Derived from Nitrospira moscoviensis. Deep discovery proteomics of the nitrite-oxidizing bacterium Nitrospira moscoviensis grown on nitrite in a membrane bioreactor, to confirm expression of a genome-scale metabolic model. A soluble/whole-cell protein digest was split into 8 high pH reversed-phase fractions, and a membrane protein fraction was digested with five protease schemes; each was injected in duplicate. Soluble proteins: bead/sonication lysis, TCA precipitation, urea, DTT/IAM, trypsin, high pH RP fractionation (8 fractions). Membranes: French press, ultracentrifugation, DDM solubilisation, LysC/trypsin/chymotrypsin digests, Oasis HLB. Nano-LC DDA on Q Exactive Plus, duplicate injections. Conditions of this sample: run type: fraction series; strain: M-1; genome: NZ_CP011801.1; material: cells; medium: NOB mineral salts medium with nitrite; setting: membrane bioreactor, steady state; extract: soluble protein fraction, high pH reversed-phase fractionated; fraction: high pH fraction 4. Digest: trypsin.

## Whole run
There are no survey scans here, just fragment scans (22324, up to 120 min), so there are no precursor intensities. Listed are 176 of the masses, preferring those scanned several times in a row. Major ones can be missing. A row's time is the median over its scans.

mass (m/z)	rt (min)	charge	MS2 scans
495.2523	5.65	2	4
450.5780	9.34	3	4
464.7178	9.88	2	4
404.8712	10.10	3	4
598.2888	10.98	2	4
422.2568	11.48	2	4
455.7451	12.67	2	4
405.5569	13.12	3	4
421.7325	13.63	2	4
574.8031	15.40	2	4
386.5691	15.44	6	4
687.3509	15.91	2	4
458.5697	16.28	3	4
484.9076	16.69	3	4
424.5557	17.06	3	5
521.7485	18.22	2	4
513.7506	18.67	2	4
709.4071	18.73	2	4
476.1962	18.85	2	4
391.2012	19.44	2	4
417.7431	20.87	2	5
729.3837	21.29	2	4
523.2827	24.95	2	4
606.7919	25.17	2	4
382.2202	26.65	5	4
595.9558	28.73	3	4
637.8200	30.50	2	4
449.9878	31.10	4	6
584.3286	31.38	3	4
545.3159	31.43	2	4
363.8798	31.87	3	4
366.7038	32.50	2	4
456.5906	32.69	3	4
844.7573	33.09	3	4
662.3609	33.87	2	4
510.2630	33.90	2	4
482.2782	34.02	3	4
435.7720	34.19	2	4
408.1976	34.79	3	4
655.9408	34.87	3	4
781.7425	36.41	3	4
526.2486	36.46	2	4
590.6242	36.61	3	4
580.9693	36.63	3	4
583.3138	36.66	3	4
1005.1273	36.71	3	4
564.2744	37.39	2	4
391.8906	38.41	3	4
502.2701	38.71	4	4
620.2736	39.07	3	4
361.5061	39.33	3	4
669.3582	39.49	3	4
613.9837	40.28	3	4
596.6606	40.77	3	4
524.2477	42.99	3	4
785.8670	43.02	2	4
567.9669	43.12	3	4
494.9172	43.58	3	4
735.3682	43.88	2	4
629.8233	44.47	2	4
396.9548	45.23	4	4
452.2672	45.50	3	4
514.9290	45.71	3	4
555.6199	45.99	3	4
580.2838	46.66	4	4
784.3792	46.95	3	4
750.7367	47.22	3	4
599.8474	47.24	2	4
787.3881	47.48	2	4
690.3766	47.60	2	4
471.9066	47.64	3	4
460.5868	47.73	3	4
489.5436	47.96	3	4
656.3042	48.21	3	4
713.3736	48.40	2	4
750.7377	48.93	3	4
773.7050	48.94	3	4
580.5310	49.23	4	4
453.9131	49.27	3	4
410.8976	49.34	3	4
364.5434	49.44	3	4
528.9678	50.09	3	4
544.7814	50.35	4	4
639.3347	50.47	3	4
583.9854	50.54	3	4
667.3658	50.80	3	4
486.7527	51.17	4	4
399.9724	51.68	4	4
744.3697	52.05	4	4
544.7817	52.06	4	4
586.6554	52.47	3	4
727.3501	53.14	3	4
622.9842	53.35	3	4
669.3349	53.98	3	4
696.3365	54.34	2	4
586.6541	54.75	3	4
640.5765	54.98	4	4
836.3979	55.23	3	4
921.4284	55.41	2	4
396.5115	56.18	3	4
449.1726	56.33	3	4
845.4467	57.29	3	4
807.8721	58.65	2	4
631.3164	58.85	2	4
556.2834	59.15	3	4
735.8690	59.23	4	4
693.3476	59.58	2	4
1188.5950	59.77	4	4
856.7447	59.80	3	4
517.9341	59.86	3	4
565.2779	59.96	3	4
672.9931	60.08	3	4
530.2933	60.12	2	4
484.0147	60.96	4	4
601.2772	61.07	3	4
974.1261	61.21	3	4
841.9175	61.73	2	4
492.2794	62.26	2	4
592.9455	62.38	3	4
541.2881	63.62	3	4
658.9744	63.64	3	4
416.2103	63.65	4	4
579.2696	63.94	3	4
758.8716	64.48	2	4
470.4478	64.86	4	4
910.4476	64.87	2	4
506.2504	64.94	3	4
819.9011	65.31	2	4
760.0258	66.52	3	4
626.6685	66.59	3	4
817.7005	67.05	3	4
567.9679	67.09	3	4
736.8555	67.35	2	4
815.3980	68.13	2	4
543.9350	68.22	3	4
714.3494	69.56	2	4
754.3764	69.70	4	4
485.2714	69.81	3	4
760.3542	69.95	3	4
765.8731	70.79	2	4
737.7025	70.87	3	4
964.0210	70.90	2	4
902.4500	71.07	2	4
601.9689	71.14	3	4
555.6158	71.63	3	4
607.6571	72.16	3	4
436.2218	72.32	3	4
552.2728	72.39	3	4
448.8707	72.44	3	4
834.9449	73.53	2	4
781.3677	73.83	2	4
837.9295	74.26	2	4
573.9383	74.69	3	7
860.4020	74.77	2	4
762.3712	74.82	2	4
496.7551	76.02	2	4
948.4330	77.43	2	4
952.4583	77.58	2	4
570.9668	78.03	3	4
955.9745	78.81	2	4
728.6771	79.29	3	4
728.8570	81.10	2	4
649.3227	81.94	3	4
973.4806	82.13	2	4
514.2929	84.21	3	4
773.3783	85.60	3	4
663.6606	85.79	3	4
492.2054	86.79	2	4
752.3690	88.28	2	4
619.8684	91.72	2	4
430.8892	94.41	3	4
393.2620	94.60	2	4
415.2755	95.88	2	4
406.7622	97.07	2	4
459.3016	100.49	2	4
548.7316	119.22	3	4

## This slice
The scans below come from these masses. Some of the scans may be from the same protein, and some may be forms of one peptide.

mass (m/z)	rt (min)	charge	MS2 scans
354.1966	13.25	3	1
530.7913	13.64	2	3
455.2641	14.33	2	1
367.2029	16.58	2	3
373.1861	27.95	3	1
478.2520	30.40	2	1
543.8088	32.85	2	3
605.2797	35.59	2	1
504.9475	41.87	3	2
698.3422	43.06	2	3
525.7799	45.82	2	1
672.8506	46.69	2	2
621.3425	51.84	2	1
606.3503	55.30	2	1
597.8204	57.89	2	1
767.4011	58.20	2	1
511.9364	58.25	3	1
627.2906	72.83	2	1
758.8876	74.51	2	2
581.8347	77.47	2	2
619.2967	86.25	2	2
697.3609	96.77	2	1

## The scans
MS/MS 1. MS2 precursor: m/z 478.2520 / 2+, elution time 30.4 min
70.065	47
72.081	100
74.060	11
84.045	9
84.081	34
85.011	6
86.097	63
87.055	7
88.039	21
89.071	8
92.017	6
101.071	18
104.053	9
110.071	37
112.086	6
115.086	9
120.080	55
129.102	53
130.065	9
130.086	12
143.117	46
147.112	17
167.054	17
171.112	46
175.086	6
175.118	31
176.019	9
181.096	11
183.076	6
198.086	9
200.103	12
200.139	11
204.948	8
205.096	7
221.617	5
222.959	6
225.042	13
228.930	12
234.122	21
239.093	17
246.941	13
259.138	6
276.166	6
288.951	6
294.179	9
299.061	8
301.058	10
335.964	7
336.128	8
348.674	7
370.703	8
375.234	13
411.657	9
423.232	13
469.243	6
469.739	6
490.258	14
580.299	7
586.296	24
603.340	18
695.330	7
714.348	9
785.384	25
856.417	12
Marked peaks: y(1) +R = 175.118; y(2) +T = 276.166; y(3) +F = 423.232; y(4) +Y = 586.296; y(5) +Q = 714.348; y(6) +A = 785.384; y(7) +A = 856.417; b(2) +VA = 171.112; y(2)-NH3 = 259.138; y(5)-H2O^2+ = 348.674; a(2) = 143.117; precursor-H2O^2+ = 469.243; precursor-NH3^2+ = 469.739; immonium V = 72.081; immonium T = 74.060; immonium Q-NH3 = 84.045; immonium Q = 101.071; immonium R-NH3 = 112.086; immonium F = 120.080
Assignment: VAAQYFTR (confident)
Source protein: Putative Peptidase M16 (NITMOv2_4603, A0A0K2GJ59)

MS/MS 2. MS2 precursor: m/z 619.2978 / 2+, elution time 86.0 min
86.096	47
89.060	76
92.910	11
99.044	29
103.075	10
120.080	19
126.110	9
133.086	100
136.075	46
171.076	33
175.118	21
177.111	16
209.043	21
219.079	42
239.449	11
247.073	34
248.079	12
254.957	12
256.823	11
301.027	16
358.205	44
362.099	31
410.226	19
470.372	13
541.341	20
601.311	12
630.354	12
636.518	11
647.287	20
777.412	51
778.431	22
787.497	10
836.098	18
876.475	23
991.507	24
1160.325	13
Marked peaks: y(1) +R = 175.118; y(5) = 630.354; y(6) +F = 777.412; y(7) +V = 876.475; y(8) +D = 991.507; b(2) +DM = 247.073; b(3) +D = 362.099; a(2) = 219.079; immonium L/I = 86.096; immonium F = 120.080
Assignment: DMDVFQDLVR (fairly confident)
Source protein: Uncharacterized protein (NITMOv2_0582, A0A0K2G7T6)

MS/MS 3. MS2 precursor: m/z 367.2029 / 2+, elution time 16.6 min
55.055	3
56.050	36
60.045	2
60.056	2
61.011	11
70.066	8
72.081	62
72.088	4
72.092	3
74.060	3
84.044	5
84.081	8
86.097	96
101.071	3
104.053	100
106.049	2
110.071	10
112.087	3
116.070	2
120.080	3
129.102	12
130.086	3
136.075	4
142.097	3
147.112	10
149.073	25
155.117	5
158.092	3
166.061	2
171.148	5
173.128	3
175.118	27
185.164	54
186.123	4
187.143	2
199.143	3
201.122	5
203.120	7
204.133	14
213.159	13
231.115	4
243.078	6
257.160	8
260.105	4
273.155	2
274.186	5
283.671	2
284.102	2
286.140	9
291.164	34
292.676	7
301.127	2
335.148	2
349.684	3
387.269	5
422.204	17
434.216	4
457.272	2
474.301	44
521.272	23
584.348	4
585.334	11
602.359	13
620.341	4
Marked peaks: y(1) +K = 147.112; y(2) +G = 204.133; y(1)-H2O = 129.102; y(1)-NH3 = 130.086; y(2)-H2O = 186.123; immonium Q-NH3 = 84.044; immonium K-NH3 = 84.081; immonium Q = 101.071; immonium M = 104.053
Assignment: KMAAQGK (tentative) or MKAAQGK (doubtful)
These differ by one swap of neighbours.
Source protein: 4-oxalocrotonate tautomerase (NITMOv2_4236, A0A0K2GI44), if the peptide is right
Probable second peptide in the scan: LVVMSGK, charge 2, m/z 367.22; its peaks: b(2) = 213.159; y(3) = 291.164; y(4) = 422.204; y(5) = 521.272; y(6) = 620.341

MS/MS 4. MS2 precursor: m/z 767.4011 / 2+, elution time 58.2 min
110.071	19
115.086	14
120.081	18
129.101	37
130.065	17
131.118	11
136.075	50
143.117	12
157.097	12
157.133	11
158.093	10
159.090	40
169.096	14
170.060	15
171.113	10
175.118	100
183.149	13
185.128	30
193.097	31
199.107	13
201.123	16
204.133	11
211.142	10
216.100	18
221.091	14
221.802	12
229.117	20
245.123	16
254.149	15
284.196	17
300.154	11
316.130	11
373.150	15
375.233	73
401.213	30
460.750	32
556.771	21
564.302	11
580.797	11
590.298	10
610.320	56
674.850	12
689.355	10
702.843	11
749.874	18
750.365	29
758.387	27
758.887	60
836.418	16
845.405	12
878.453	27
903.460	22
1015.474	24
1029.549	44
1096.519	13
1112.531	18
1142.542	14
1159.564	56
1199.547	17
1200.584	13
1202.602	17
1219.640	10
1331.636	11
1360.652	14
Marked peaks: y(1) +R = 175.118; y(3) +LS = 375.233; y(9) = 1029.549; b(10) = 1159.564; y(2)-NH3 = 245.123; b(10)-NH3 = 1142.542; a(2) = 158.093; precursor-H2O^2+ = 758.387; precursor-NH3^2+ = 758.887; immonium Y = 136.075
Assignment: QGYRPSELLDLSR (fairly confident)
Source protein: DUF5667 domain-containing protein (NITMOv2_1023, A0A0K2G948)

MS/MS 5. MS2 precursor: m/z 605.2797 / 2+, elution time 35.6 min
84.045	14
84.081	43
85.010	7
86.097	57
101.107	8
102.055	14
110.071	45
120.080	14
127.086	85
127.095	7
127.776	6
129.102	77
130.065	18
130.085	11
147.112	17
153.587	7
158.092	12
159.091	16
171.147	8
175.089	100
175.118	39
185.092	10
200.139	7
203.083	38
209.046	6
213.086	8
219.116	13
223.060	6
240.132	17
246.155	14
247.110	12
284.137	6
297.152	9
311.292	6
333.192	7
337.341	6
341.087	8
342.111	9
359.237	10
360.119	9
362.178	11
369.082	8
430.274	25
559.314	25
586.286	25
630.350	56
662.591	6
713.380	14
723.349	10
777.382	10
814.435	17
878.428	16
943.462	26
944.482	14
Marked peaks: y(1) +R = 175.118; y(2) +A = 246.155; y(3) +L = 359.237; y(4) +A = 430.274; y(5) +E = 559.314; y(6) +A = 630.350; y(7) +M[Oxidation] = 777.382; y(8) +T = 878.428; b(2) +AM = 203.083; y(1)-NH3 = 158.092; y(8)-CH4SO = 814.435; a(2) = 175.089; immonium E-H2O = 84.045; immonium L/I = 86.097; immonium E = 102.055
Assignment: AMETM[Oxidation]AEALAR (confident)
Source protein: DUF5667 domain-containing protein (NITMOv2_1023, A0A0K2G948)

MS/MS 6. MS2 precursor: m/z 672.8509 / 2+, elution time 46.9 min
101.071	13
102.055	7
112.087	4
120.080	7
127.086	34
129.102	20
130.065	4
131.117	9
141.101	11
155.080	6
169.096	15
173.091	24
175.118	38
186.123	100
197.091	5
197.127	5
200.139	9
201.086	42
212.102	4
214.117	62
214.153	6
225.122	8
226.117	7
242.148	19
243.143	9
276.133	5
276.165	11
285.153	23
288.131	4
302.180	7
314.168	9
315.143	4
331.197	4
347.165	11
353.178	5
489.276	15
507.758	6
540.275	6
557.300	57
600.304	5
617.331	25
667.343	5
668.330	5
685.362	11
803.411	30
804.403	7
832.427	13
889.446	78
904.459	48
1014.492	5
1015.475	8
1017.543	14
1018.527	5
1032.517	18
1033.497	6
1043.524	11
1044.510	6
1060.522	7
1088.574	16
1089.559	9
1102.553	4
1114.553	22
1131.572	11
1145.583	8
Marked peaks: none
Assignment: unknown

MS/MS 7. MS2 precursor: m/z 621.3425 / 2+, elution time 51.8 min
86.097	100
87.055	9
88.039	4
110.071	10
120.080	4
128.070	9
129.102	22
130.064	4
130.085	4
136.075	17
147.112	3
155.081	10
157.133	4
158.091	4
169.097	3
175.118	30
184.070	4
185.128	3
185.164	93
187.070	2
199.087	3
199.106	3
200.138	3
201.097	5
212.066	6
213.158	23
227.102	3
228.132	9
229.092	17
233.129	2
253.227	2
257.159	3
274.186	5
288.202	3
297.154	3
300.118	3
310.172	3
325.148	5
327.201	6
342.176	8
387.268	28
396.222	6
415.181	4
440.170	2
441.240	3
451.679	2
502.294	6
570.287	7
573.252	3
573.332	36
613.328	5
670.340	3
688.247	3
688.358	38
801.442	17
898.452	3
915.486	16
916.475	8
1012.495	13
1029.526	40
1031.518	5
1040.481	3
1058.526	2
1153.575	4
Marked peaks: y(1) +R = 175.118; y(2) +V = 274.186; y(3) +L = 387.268; y(4) +D = 502.294; y(5) +A = 573.332; y(6) +D = 688.358; y(7) +L = 801.442; y(8) +N = 915.486; y(9) +N = 1029.526; b(2) +VI = 213.158; b(3) +N = 327.201; b(4) +N = 441.240; y(1)-NH3 = 158.091; y(2)-NH3 = 257.159; y(8)-NH3 = 898.452; y(9)-NH3 = 1012.495; b(3)-NH3 = 310.172; a(2) = 185.164; internal DA = 187.070; internal IN-CO = 200.138; internal NN-CO = 201.097; internal IN = 228.132; internal NN = 229.092; internal INN = 342.176; internal LDAD = 415.181; immonium L/I = 86.097; immonium N = 87.055; immonium D = 88.039
Assignment: VINNLDADLVR (confident)
Source protein: Putative Peptidase M16 (NITMOv2_4603, A0A0K2GJ59)

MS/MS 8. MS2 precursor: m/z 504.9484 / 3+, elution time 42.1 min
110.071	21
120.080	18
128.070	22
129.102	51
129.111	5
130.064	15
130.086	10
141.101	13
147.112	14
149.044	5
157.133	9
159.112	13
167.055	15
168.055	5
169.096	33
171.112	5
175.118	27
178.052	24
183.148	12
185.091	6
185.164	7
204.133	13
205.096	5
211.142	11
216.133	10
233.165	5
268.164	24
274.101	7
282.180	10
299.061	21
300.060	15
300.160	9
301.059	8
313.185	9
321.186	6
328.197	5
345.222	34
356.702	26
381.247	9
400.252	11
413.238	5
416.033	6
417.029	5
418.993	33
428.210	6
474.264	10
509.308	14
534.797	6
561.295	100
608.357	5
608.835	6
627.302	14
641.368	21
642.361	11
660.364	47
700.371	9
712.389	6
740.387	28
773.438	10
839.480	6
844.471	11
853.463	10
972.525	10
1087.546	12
Marked peaks: y(1) +R = 175.118; y(3) +GI = 345.222; y(4) +E = 474.264; y(5) +S = 561.295; y(6) +V = 660.364; y(7) +L = 773.438; y(8) +A = 844.471; y(10) +GA = 972.525; y(11) +D = 1087.546; y(14)^2+ +PSK = 700.371; b(2) +IP = 211.142; b(8) = 740.387; b(9) +L = 853.463; y(3)-NH3 = 328.197; y(6)-H2O = 642.361; a(2) = 183.148; a(8) = 712.389; internal SEG = 274.101; internal PSK = 313.185; internal PSKD = 428.210
Assignment: IPSKDGAALVSEGIR (confident)
Source protein: DUF5667 domain-containing protein (NITMOv2_1023, A0A0K2G948)

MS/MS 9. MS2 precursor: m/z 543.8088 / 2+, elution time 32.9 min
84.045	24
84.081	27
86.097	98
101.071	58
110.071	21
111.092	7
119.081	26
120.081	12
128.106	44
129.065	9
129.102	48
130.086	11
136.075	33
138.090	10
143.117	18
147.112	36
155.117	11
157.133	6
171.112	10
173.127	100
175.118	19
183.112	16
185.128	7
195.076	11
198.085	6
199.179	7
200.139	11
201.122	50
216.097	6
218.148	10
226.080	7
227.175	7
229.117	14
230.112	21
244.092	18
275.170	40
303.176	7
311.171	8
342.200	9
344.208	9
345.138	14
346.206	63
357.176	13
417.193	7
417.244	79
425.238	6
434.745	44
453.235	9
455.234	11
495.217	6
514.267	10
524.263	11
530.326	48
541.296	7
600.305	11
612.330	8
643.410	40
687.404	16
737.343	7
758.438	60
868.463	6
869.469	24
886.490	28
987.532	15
Marked peaks: y(1) +K = 147.112; y(2) +A = 218.148; y(3) +G = 275.170; y(4) +A = 346.206; y(5) +A = 417.244; y(6) +L = 530.326; y(7) +L = 643.410; y(8) +D = 758.438; y(9) +Q = 886.490; y(10) +T = 987.532; b(2) +VT = 201.122; b(9) = 869.469; y(1)-H2O = 129.102; y(1)-NH3 = 130.086; y(2)-H2O = 200.139; y(9)-H2O^2+ = 434.745; b(2)-H2O = 183.112; b(3)-H2O = 311.171; a(2) = 173.127; internal AG = 129.065; internal LA-CO = 157.133; internal LA = 185.128; internal LL-CO = 199.179; internal QD-CO = 216.097; internal LL = 227.175; internal DL = 229.117; internal TQ = 230.112; internal QD = 244.092; internal DLL = 342.200; internal TQD = 345.138; internal QDL = 357.176; immonium Q-NH3 = 84.045; immonium K-NH3 = 84.081; immonium L/I = 86.097; immonium Q = 101.071
Assignment: VTQDLLAAGAK (confident)
Source protein: DUF5667 domain-containing protein (NITMOv2_1023, A0A0K2G948)

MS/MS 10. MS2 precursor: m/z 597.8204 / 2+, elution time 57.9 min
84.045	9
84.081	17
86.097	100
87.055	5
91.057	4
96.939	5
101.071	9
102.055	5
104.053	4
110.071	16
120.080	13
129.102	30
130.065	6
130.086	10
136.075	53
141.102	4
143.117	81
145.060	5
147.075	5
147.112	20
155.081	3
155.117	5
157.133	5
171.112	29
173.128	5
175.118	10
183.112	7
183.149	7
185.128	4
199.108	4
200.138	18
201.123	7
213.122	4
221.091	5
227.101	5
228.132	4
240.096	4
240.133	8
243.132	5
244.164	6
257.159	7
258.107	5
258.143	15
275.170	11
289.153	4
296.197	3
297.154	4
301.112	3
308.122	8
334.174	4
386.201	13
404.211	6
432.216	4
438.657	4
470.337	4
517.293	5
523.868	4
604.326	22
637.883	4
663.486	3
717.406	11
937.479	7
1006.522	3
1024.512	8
Marked peaks: y(1) +K = 147.112; y(2) +Q = 275.170; y(3) +E = 404.211; y(4) +L = 517.293; y(5) +S = 604.326; y(6) +L = 717.406; y(9) +SGY = 1024.512; b(2) +GL = 171.112; b(3) +S = 258.143; y(1)-H2O = 129.102; y(1)-NH3 = 130.086; y(2)-H2O = 257.159; y(3)-H2O = 386.201; y(9)-H2O = 1006.522; b(3)-H2O = 240.133; b(4)-H2O = 297.154; a(2) = 143.117; internal SG = 145.060; internal LS-CO = 173.128; internal LS-H2O = 183.112; internal LS = 201.123; internal GY = 221.091; internal EQ-H2O = 240.096; internal LE = 243.132; internal EQ = 258.107; internal SGY = 308.122; internal GYL = 334.174; immonium E-H2O = 84.045; immonium K-NH3 = 84.081; immonium L/I = 86.097; immonium Q = 101.071; immonium E = 102.055; immonium Y = 136.075
Assignment: GLSGYLSLEQK (confident)
Source protein: 4-oxalocrotonate tautomerase (NITMOv2_4236, A0A0K2GI44)

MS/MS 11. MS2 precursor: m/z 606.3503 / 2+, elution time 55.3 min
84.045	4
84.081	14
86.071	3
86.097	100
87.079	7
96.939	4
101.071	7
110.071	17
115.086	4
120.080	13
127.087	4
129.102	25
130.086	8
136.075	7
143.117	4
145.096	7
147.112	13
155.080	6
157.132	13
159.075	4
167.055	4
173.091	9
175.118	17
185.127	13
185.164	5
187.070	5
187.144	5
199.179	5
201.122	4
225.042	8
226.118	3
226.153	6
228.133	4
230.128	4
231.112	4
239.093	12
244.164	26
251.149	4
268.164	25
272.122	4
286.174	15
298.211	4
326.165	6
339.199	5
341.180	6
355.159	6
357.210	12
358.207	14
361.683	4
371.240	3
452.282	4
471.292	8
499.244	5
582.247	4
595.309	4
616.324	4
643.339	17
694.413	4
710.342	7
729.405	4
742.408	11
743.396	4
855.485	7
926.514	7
Marked peaks: y(1) +K = 147.112; y(2) +P = 244.164; y(3) +N = 358.207; y(4) +I = 471.292; y(6) +GD = 643.339; y(7) +V = 742.408; y(8) +L = 855.485; b(2) +AT = 173.091; b(3) +I = 286.174; b(4) +A = 357.210; y(1)-H2O = 129.102; y(1)-NH3 = 130.086; y(2)-H2O = 226.153; y(3)-NH3 = 341.180; b(2)-H2O = 155.080; b(3)-H2O = 268.164; b(4)-H2O = 339.199; b(5)-H2O = 452.282; a(2) = 145.096; internal IA-CO = 157.132; internal IA = 185.127; internal IN = 228.133; internal VGD = 272.122; internal IAL = 298.211; immonium K-NH3 = 84.081; immonium L/I = 86.097
Assignment: ATIALVGDINPK (confident)
Source protein: Putative Peptidase M16 (NITMOv2_4603, A0A0K2GJ59)

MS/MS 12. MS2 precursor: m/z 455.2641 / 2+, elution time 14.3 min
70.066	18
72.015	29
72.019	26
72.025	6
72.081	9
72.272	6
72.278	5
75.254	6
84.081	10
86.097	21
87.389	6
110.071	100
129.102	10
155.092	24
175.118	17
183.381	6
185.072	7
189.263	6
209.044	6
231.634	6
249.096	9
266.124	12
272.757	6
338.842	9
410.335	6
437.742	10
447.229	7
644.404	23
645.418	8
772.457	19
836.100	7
Marked peaks: y(1) +R = 175.118; y(6) = 644.404; y(7) +Q = 772.457; b(2) +HQ = 266.124; b(2)-NH3 = 249.096; immonium L/I = 86.097; immonium H = 110.071
Assignment: HQAALTLR (fairly confident)
Source protein: Uncharacterized protein (NITMOv2_0582, A0A0K2G7T6)

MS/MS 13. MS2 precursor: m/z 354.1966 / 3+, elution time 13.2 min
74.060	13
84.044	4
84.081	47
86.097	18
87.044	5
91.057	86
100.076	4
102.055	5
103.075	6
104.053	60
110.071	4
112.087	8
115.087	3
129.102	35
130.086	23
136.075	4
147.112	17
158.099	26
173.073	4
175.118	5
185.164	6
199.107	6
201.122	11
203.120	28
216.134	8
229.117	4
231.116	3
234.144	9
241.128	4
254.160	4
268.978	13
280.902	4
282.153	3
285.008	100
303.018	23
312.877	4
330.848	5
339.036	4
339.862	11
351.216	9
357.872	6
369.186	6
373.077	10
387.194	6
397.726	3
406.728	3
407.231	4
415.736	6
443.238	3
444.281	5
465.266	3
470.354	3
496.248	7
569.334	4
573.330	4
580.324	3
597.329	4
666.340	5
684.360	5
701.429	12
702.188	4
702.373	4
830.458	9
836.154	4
Marked peaks: y(1) +K = 147.112; y(1)^2+ = 74.060; y(2) +S = 234.144; y(4) +PL = 444.281; y(6) +TR = 701.429; y(6)^2+ = 351.216; y(7) +E = 830.458; y(7)^2+ = 415.736; y(8)^2+ +V = 465.266; b(2) +MV = 231.116; y(1)-H2O = 129.102; y(1)-NH3 = 130.086; y(2)-H2O = 216.134; y(7)-H2O^2+ = 406.728; y(7)-NH3^2+ = 407.231; a(2) = 203.120; internal ETR-H2O = 369.186; internal ETR = 387.194; immonium E-H2O = 84.044; immonium K-NH3 = 84.081; immonium L/I = 86.097; immonium E = 102.055; immonium M = 104.053; immonium R-NH3 = 112.087
Assignment: MVETRPLSK (confident)
Source protein: Small ribosomal subunit protein uS17 (rpsQ, A0A0K2G9L5)

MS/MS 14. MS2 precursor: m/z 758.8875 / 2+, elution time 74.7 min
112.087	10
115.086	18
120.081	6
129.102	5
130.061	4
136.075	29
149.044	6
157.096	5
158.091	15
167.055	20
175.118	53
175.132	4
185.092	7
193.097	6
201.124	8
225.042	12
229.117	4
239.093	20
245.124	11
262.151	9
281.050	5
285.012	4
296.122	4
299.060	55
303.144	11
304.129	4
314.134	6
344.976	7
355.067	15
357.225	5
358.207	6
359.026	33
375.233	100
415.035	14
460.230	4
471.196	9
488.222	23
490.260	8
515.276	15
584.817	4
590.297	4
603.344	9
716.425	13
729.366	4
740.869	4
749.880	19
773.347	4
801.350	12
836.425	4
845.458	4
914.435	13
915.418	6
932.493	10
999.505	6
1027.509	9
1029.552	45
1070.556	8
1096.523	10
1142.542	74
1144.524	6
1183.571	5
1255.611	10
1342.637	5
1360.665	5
Compared with scan 4, the neutral mass is about 17.03 Da lighter. The peaks in common include scan 4's y(1), y(3) and y(9). Moved by the same mass: that scan's b(10) to 1142.542.
Marked peaks: y(1) +R = 175.118; y(2) +S = 262.151; y(3) +L = 375.233; y(4) +D = 490.260; y(5) +L = 603.344; y(6) +L = 716.425; y(7) +E = 845.458; y(8) +S = 932.493; y(9) +P = 1029.552; y(9)^2+ = 515.276; b(4) = 488.222; b(7) +PSE = 801.350; b(8) +L = 914.435; b(9) +L = 1027.509; b(10) +D = 1142.542; b(11) +L = 1255.611; b(12) +S = 1342.637; y(1)-NH3 = 158.091; y(2)-NH3 = 245.124; y(3)-H2O = 357.225; y(3)-NH3 = 358.207; y(10)-NH3^2+ = 584.817; b(4)-NH3 = 471.196; a(3) = 304.129; a(4) = 460.230; a(7) = 773.347; precursor-H2O^2+ = 749.880; internal PS-CO = 157.096; internal PS = 185.092; internal LS = 201.124; internal LD = 229.117; internal PSE-H2O = 296.122; internal PSE = 314.134; immonium R-NH3 = 112.087; immonium Y = 136.075
Assignment: [Gln->pyro-Glu]-QGYRPSELLDLSR (confident)
Source protein: DUF5667 domain-containing protein (NITMOv2_1023, A0A0K2G948)

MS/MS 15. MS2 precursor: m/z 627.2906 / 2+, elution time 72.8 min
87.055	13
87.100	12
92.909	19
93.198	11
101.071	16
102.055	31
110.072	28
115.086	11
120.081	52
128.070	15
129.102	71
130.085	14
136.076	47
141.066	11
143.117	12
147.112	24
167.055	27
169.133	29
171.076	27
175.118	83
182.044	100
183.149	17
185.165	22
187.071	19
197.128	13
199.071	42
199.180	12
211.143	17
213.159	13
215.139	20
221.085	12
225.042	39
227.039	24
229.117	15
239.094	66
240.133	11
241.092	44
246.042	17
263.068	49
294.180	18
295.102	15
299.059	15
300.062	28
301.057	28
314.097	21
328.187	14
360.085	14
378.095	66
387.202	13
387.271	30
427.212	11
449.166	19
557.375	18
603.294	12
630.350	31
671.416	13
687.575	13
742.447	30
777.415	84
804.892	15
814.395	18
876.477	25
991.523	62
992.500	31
Compared with scan 2, this peptide measures about 15.99 Da heavier. The peaks in common include that scan's y(1), y(5), y(6), y(7) and y(8). Moved by the same mass: that scan's b(3) to 378.095.
Marked peaks: y(1) +R = 175.118; y(3) +LV = 387.271; y(5) +QD = 630.350; y(6) +F = 777.415; y(7) +V = 876.477; y(8) +D = 991.523; b(2) +DM[Oxidation] = 263.068; b(3) +D = 378.095; b(2)-CH4SO = 199.071; b(3)-CH4SO = 314.097; b(3)-H2O = 360.085; internal DLV = 328.187; immonium Q = 101.071; immonium F = 120.081
Assignment: DM[Oxidation]DVFQDLVR (confident)
Source protein: Uncharacterized protein (NITMOv2_0582, A0A0K2G7T6)

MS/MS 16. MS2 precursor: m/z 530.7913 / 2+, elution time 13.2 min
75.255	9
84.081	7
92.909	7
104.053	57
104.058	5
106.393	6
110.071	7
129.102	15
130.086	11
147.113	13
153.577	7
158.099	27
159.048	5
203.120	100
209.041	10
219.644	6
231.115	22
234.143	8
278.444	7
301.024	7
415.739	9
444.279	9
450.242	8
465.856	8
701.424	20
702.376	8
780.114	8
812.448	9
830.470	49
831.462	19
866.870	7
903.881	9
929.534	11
Same neutral mass as scan 13, in a different charge state and at about the same time. The peaks in common include that scan's b(2), y(1), y(2), y(4), y(6), y(7) and y(7)^2+.
Marked peaks: y(1) +K = 147.113; y(2) +S = 234.143; y(4) +PL = 444.279; y(6) +TR = 701.424; y(7) +E = 830.470; y(7)^2+ = 415.739; y(8) +V = 929.534; b(2) +MV = 231.115; y(1)-H2O = 129.102; y(1)-NH3 = 130.086; y(7)-H2O = 812.448; a(2) = 203.120; immonium K-NH3 = 84.081; immonium M = 104.053
Assignment: MVETRPLSK (confident)
Source protein: Small ribosomal subunit protein uS17 (rpsQ, A0A0K2G9L5)

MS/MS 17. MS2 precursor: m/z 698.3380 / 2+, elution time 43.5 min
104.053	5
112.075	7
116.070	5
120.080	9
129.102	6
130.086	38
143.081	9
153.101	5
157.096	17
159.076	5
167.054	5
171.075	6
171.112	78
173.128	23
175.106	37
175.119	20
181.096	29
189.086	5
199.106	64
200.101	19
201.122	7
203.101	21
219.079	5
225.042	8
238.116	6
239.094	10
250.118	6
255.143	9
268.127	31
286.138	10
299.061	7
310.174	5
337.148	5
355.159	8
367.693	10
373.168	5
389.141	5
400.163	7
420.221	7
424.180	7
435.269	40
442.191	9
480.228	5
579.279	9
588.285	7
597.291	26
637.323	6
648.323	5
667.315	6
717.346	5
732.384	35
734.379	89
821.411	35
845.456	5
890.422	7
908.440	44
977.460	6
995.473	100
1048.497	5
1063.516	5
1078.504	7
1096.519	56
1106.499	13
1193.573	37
Marked peaks: y(1) +R = 175.119; y(3) +FI = 435.269; y(5) +SD = 637.323; y(6) +P = 734.379; y(6)^2+ = 367.693; y(7) +S = 821.411; y(8) +S = 908.440; y(9) +S = 995.473; y(10) +T = 1096.519; y(11) +P = 1193.573; y(11)^2+ = 597.291; b(2) +TT = 203.101; y(6)-NH3 = 717.346; y(9)-H2O = 977.460; y(10)-H2O = 1078.504; y(11)-H2O^2+ = 588.285; a(2) = 175.106; internal TS-H2O = 171.075; internal TP-CO = 171.112; internal TP-H2O = 181.096; internal TS = 189.086; internal TP = 199.106; internal PTS-H2O = 268.127; internal PTS = 286.138; internal PTSS = 373.168; immonium F = 120.080
Assignment: TTPTSSSPSDFIR (confident)
Source protein: Glutamine--tRNA ligase (glnS, A0A0K2GIC4)

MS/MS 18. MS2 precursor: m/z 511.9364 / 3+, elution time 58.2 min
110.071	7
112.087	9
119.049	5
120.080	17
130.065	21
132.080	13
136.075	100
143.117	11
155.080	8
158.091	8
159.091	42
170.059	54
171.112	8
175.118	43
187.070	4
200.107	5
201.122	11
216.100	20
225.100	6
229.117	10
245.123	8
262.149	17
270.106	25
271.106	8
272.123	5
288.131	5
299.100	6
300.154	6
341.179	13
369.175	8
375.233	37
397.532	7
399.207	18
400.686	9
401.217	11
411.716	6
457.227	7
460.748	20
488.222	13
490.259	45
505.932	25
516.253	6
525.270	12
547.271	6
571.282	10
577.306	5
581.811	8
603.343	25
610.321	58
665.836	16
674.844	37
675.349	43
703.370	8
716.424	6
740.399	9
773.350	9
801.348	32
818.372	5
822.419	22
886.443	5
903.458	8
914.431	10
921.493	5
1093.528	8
Compared with scan 14, this peptide measures about 17.03 Da heavier. Recurring here: that scan's y(1), y(2), y(3), y(4), y(5) and y(6). Moved by the same mass: that scan's b(7) to 818.372.
Marked peaks: y(1) +R = 175.118; y(2) +S = 262.149; y(3) +L = 375.233; y(4) +D = 490.259; y(5) +L = 603.343; y(6) +L = 716.424; y(12)^2+ = 703.370; b(7) = 818.372; y(2)-NH3 = 245.123; b(4)-NH3 = 488.222; b(7)-NH3 = 801.348; b(7)-H2O^2+ = 400.686; b(8)-NH3 = 914.431; b(8)-H2O^2+ = 457.227; b(10)-H2O^2+ = 571.282; a(2) = 158.091; precursor-H2O^3+ = 505.932; immonium R-NH3 = 112.087; immonium Y = 136.075
Assignment: QGYRPSELLDLSR (confident)
Source protein: DUF5667 domain-containing protein (NITMOv2_1023, A0A0K2G948)

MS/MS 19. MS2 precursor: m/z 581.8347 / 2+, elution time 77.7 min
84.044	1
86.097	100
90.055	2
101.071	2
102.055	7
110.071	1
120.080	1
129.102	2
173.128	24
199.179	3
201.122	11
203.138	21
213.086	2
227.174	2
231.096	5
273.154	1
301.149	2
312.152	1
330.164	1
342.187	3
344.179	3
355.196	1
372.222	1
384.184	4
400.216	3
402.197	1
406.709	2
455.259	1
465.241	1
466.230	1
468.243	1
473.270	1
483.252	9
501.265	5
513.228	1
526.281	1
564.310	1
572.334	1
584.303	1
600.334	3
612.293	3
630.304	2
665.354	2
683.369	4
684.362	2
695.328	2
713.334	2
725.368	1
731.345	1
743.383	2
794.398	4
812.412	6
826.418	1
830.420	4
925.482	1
Marked peaks: y(1)-H2O = 129.102; immonium L/I = 86.097
Assignment: TAAIYRRPSK (tentative)
Source protein: Heme-binding protein (NITMOv2_4022, A0A0K2GHK6), if the peptide is right

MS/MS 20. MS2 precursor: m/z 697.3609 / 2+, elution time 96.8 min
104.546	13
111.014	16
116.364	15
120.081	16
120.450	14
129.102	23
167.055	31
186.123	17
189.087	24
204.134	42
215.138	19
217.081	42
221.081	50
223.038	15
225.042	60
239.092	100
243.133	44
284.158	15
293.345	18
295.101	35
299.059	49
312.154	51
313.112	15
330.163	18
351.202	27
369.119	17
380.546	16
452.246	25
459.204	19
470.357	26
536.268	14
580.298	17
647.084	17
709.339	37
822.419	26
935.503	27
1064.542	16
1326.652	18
Marked peaks: y(2) +GK = 204.134; y(3) +F = 351.202; y(4) +T = 452.246; y(5) +Q = 580.298; y(6) +E = 709.339; y(7) +I = 822.419; y(8) +L = 935.503; y(9) +E = 1064.542; b(2) +DT = 217.081; b(3) +I = 330.163; b(4) +E = 459.204; y(1)-H2O = 129.102; y(2)-H2O = 186.123; b(3)-H2O = 312.154; a(2) = 189.087; immonium F = 120.081
Assignment: DTIELIEQTFGK (confident)
Source protein: Putative Peptidase M16 (NITMOv2_4603, A0A0K2GJ59)

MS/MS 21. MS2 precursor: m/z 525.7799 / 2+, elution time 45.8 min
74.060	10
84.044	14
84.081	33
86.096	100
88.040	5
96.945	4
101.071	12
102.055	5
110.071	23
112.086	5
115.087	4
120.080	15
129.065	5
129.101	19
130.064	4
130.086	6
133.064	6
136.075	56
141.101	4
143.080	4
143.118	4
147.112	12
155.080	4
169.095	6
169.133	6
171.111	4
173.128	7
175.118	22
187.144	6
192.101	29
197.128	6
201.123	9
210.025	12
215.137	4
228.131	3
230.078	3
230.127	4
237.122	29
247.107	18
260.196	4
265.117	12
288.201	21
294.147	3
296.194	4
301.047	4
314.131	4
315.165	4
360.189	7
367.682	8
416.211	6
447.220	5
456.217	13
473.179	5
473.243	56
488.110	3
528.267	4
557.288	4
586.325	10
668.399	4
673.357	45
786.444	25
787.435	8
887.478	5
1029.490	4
Marked peaks: y(1) +R = 175.118; y(4) +PSN = 473.243; y(5) +L = 586.325; y(6) +S = 673.357; y(7) +I = 786.444; y(8) +T = 887.478; b(2) +YT = 265.117; y(4)-NH3 = 456.217; b(2)-H2O = 247.107; b(3)-H2O = 360.189; b(4)-H2O = 447.220; a(2) = 237.122; internal IS-CO = 173.128; internal TI-CO = 187.144; internal TI-H2O = 197.128; internal IS = 201.123; internal TI = 215.137; immonium T = 74.060; immonium L/I = 86.096; immonium R-NH3 = 112.086; immonium Y = 136.075
Assignment: YTISLPSNR (confident)
Source protein: Putative Peptidase M16 (NITMOv2_4603, A0A0K2GJ59)

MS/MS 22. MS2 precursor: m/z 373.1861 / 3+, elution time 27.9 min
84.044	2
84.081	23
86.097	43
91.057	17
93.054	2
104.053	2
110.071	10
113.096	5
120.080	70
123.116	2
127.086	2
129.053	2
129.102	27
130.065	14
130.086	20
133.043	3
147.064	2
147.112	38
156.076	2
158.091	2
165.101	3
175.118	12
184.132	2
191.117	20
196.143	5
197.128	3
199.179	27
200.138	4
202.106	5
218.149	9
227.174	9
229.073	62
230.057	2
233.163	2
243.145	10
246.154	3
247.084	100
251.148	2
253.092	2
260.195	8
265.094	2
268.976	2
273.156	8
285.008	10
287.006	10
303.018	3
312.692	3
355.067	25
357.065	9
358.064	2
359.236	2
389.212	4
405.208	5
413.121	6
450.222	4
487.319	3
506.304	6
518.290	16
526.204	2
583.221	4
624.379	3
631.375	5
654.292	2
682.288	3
Marked peaks: y(1) +K = 147.112; y(2) +A = 218.149; y(5) +IGV = 487.319; y(6) +H = 624.379; y(6)^2+ = 312.692; y(8)^2+ +C[Carbamidomethyl]D = 450.222; y(1)-H2O = 129.102; y(1)-NH3 = 130.086; y(2)-H2O = 200.138; a(2) = 191.117; internal C[Carbamidomethyl]DH = 413.121; internal C[Carbamidomethyl]DHI = 526.204; immonium K-NH3 = 84.081; immonium L/I = 86.097; immonium H = 110.071; immonium F = 120.080; immonium C(cam) = 133.043
Assignment: AFC[Carbamidomethyl]DHIGVAK (confident)
Source protein: Glutamine--tRNA ligase (glnS, A0A0K2GIC4)

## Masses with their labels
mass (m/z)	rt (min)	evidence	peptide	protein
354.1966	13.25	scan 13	MVETRPLSK	rpsQ
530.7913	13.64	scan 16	MVETRPLSK	rpsQ
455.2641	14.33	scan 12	HQAALTLR	Uncharacterized protein (A0A0K2G7T6)
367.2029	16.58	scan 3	KMAAQGK (only a guess)	4-oxalocrotonate tautomerase (A0A0K2GI44), if the peptide is right
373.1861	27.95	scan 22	AFC[Carbamidomethyl]DHIGVAK	glnS
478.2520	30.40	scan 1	VAAQYFTR	Putative Peptidase M16 (A0A0K2GJ59)
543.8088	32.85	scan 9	VTQDLLAAGAK	DUF5667 domain-containing protein (A0A0K2G948)
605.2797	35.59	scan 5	AMETM[Oxidation]AEALAR	DUF5667 domain-containing protein (A0A0K2G948)
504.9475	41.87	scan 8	IPSKDGAALVSEGIR	DUF5667 domain-containing protein (A0A0K2G948)
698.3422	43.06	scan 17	TTPTSSSPSDFIR	glnS
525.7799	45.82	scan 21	YTISLPSNR	Putative Peptidase M16 (A0A0K2GJ59)
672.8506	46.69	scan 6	unlabelled	-
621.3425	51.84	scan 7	VINNLDADLVR	Putative Peptidase M16 (A0A0K2GJ59)
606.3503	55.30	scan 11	ATIALVGDINPK	Putative Peptidase M16 (A0A0K2GJ59)
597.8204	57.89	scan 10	GLSGYLSLEQK	4-oxalocrotonate tautomerase (A0A0K2GI44)
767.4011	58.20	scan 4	QGYRPSELLDLSR	DUF5667 domain-containing protein (A0A0K2G948)
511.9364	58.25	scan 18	QGYRPSELLDLSR	DUF5667 domain-containing protein (A0A0K2G948)
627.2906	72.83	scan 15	DM[Oxidation]DVFQDLVR	Uncharacterized protein (A0A0K2G7T6)
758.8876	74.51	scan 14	[Gln->pyro-Glu]-QGYRPSELLDLSR	DUF5667 domain-containing protein (A0A0K2G948)
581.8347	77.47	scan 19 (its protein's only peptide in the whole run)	TAAIYRRPSK (uncertain)	Heme-binding protein (A0A0K2GHK6), if the peptide is right (rests on one peptide)
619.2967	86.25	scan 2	DMDVFQDLVR	Uncharacterized protein (A0A0K2G7T6)
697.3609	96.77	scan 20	DTIELIEQTFGK	Putative Peptidase M16 (A0A0K2GJ59)

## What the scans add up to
- Scans 1, 7, 11, 20 and 21: 5 peptides of Putative Peptidase M16 (NITMOv2_4603, A0A0K2GJ59). These scans cover residues 201-209, 298-321, 454-464 and 507-514 of its 543 residues.
- Scans 2, 12 and 15: 2 peptides of Uncharacterized protein (NITMOv2_0582, A0A0K2G7T6). These scans cover residues 84-101 of its 123 residues.
- Scans 4, 5, 8, 9, 14 and 18: 4 peptides of DUF5667 domain-containing protein (NITMOv2_1023, A0A0K2G948). These scans cover residues 122-132, 153-163 and 173-200 of its 298 residues.
- Scans 17 and 22: 2 peptides of Glutamine--tRNA ligase (glnS, A0A0K2GIC4). These scans cover residues 2-14 and 312-321 of its 566 residues.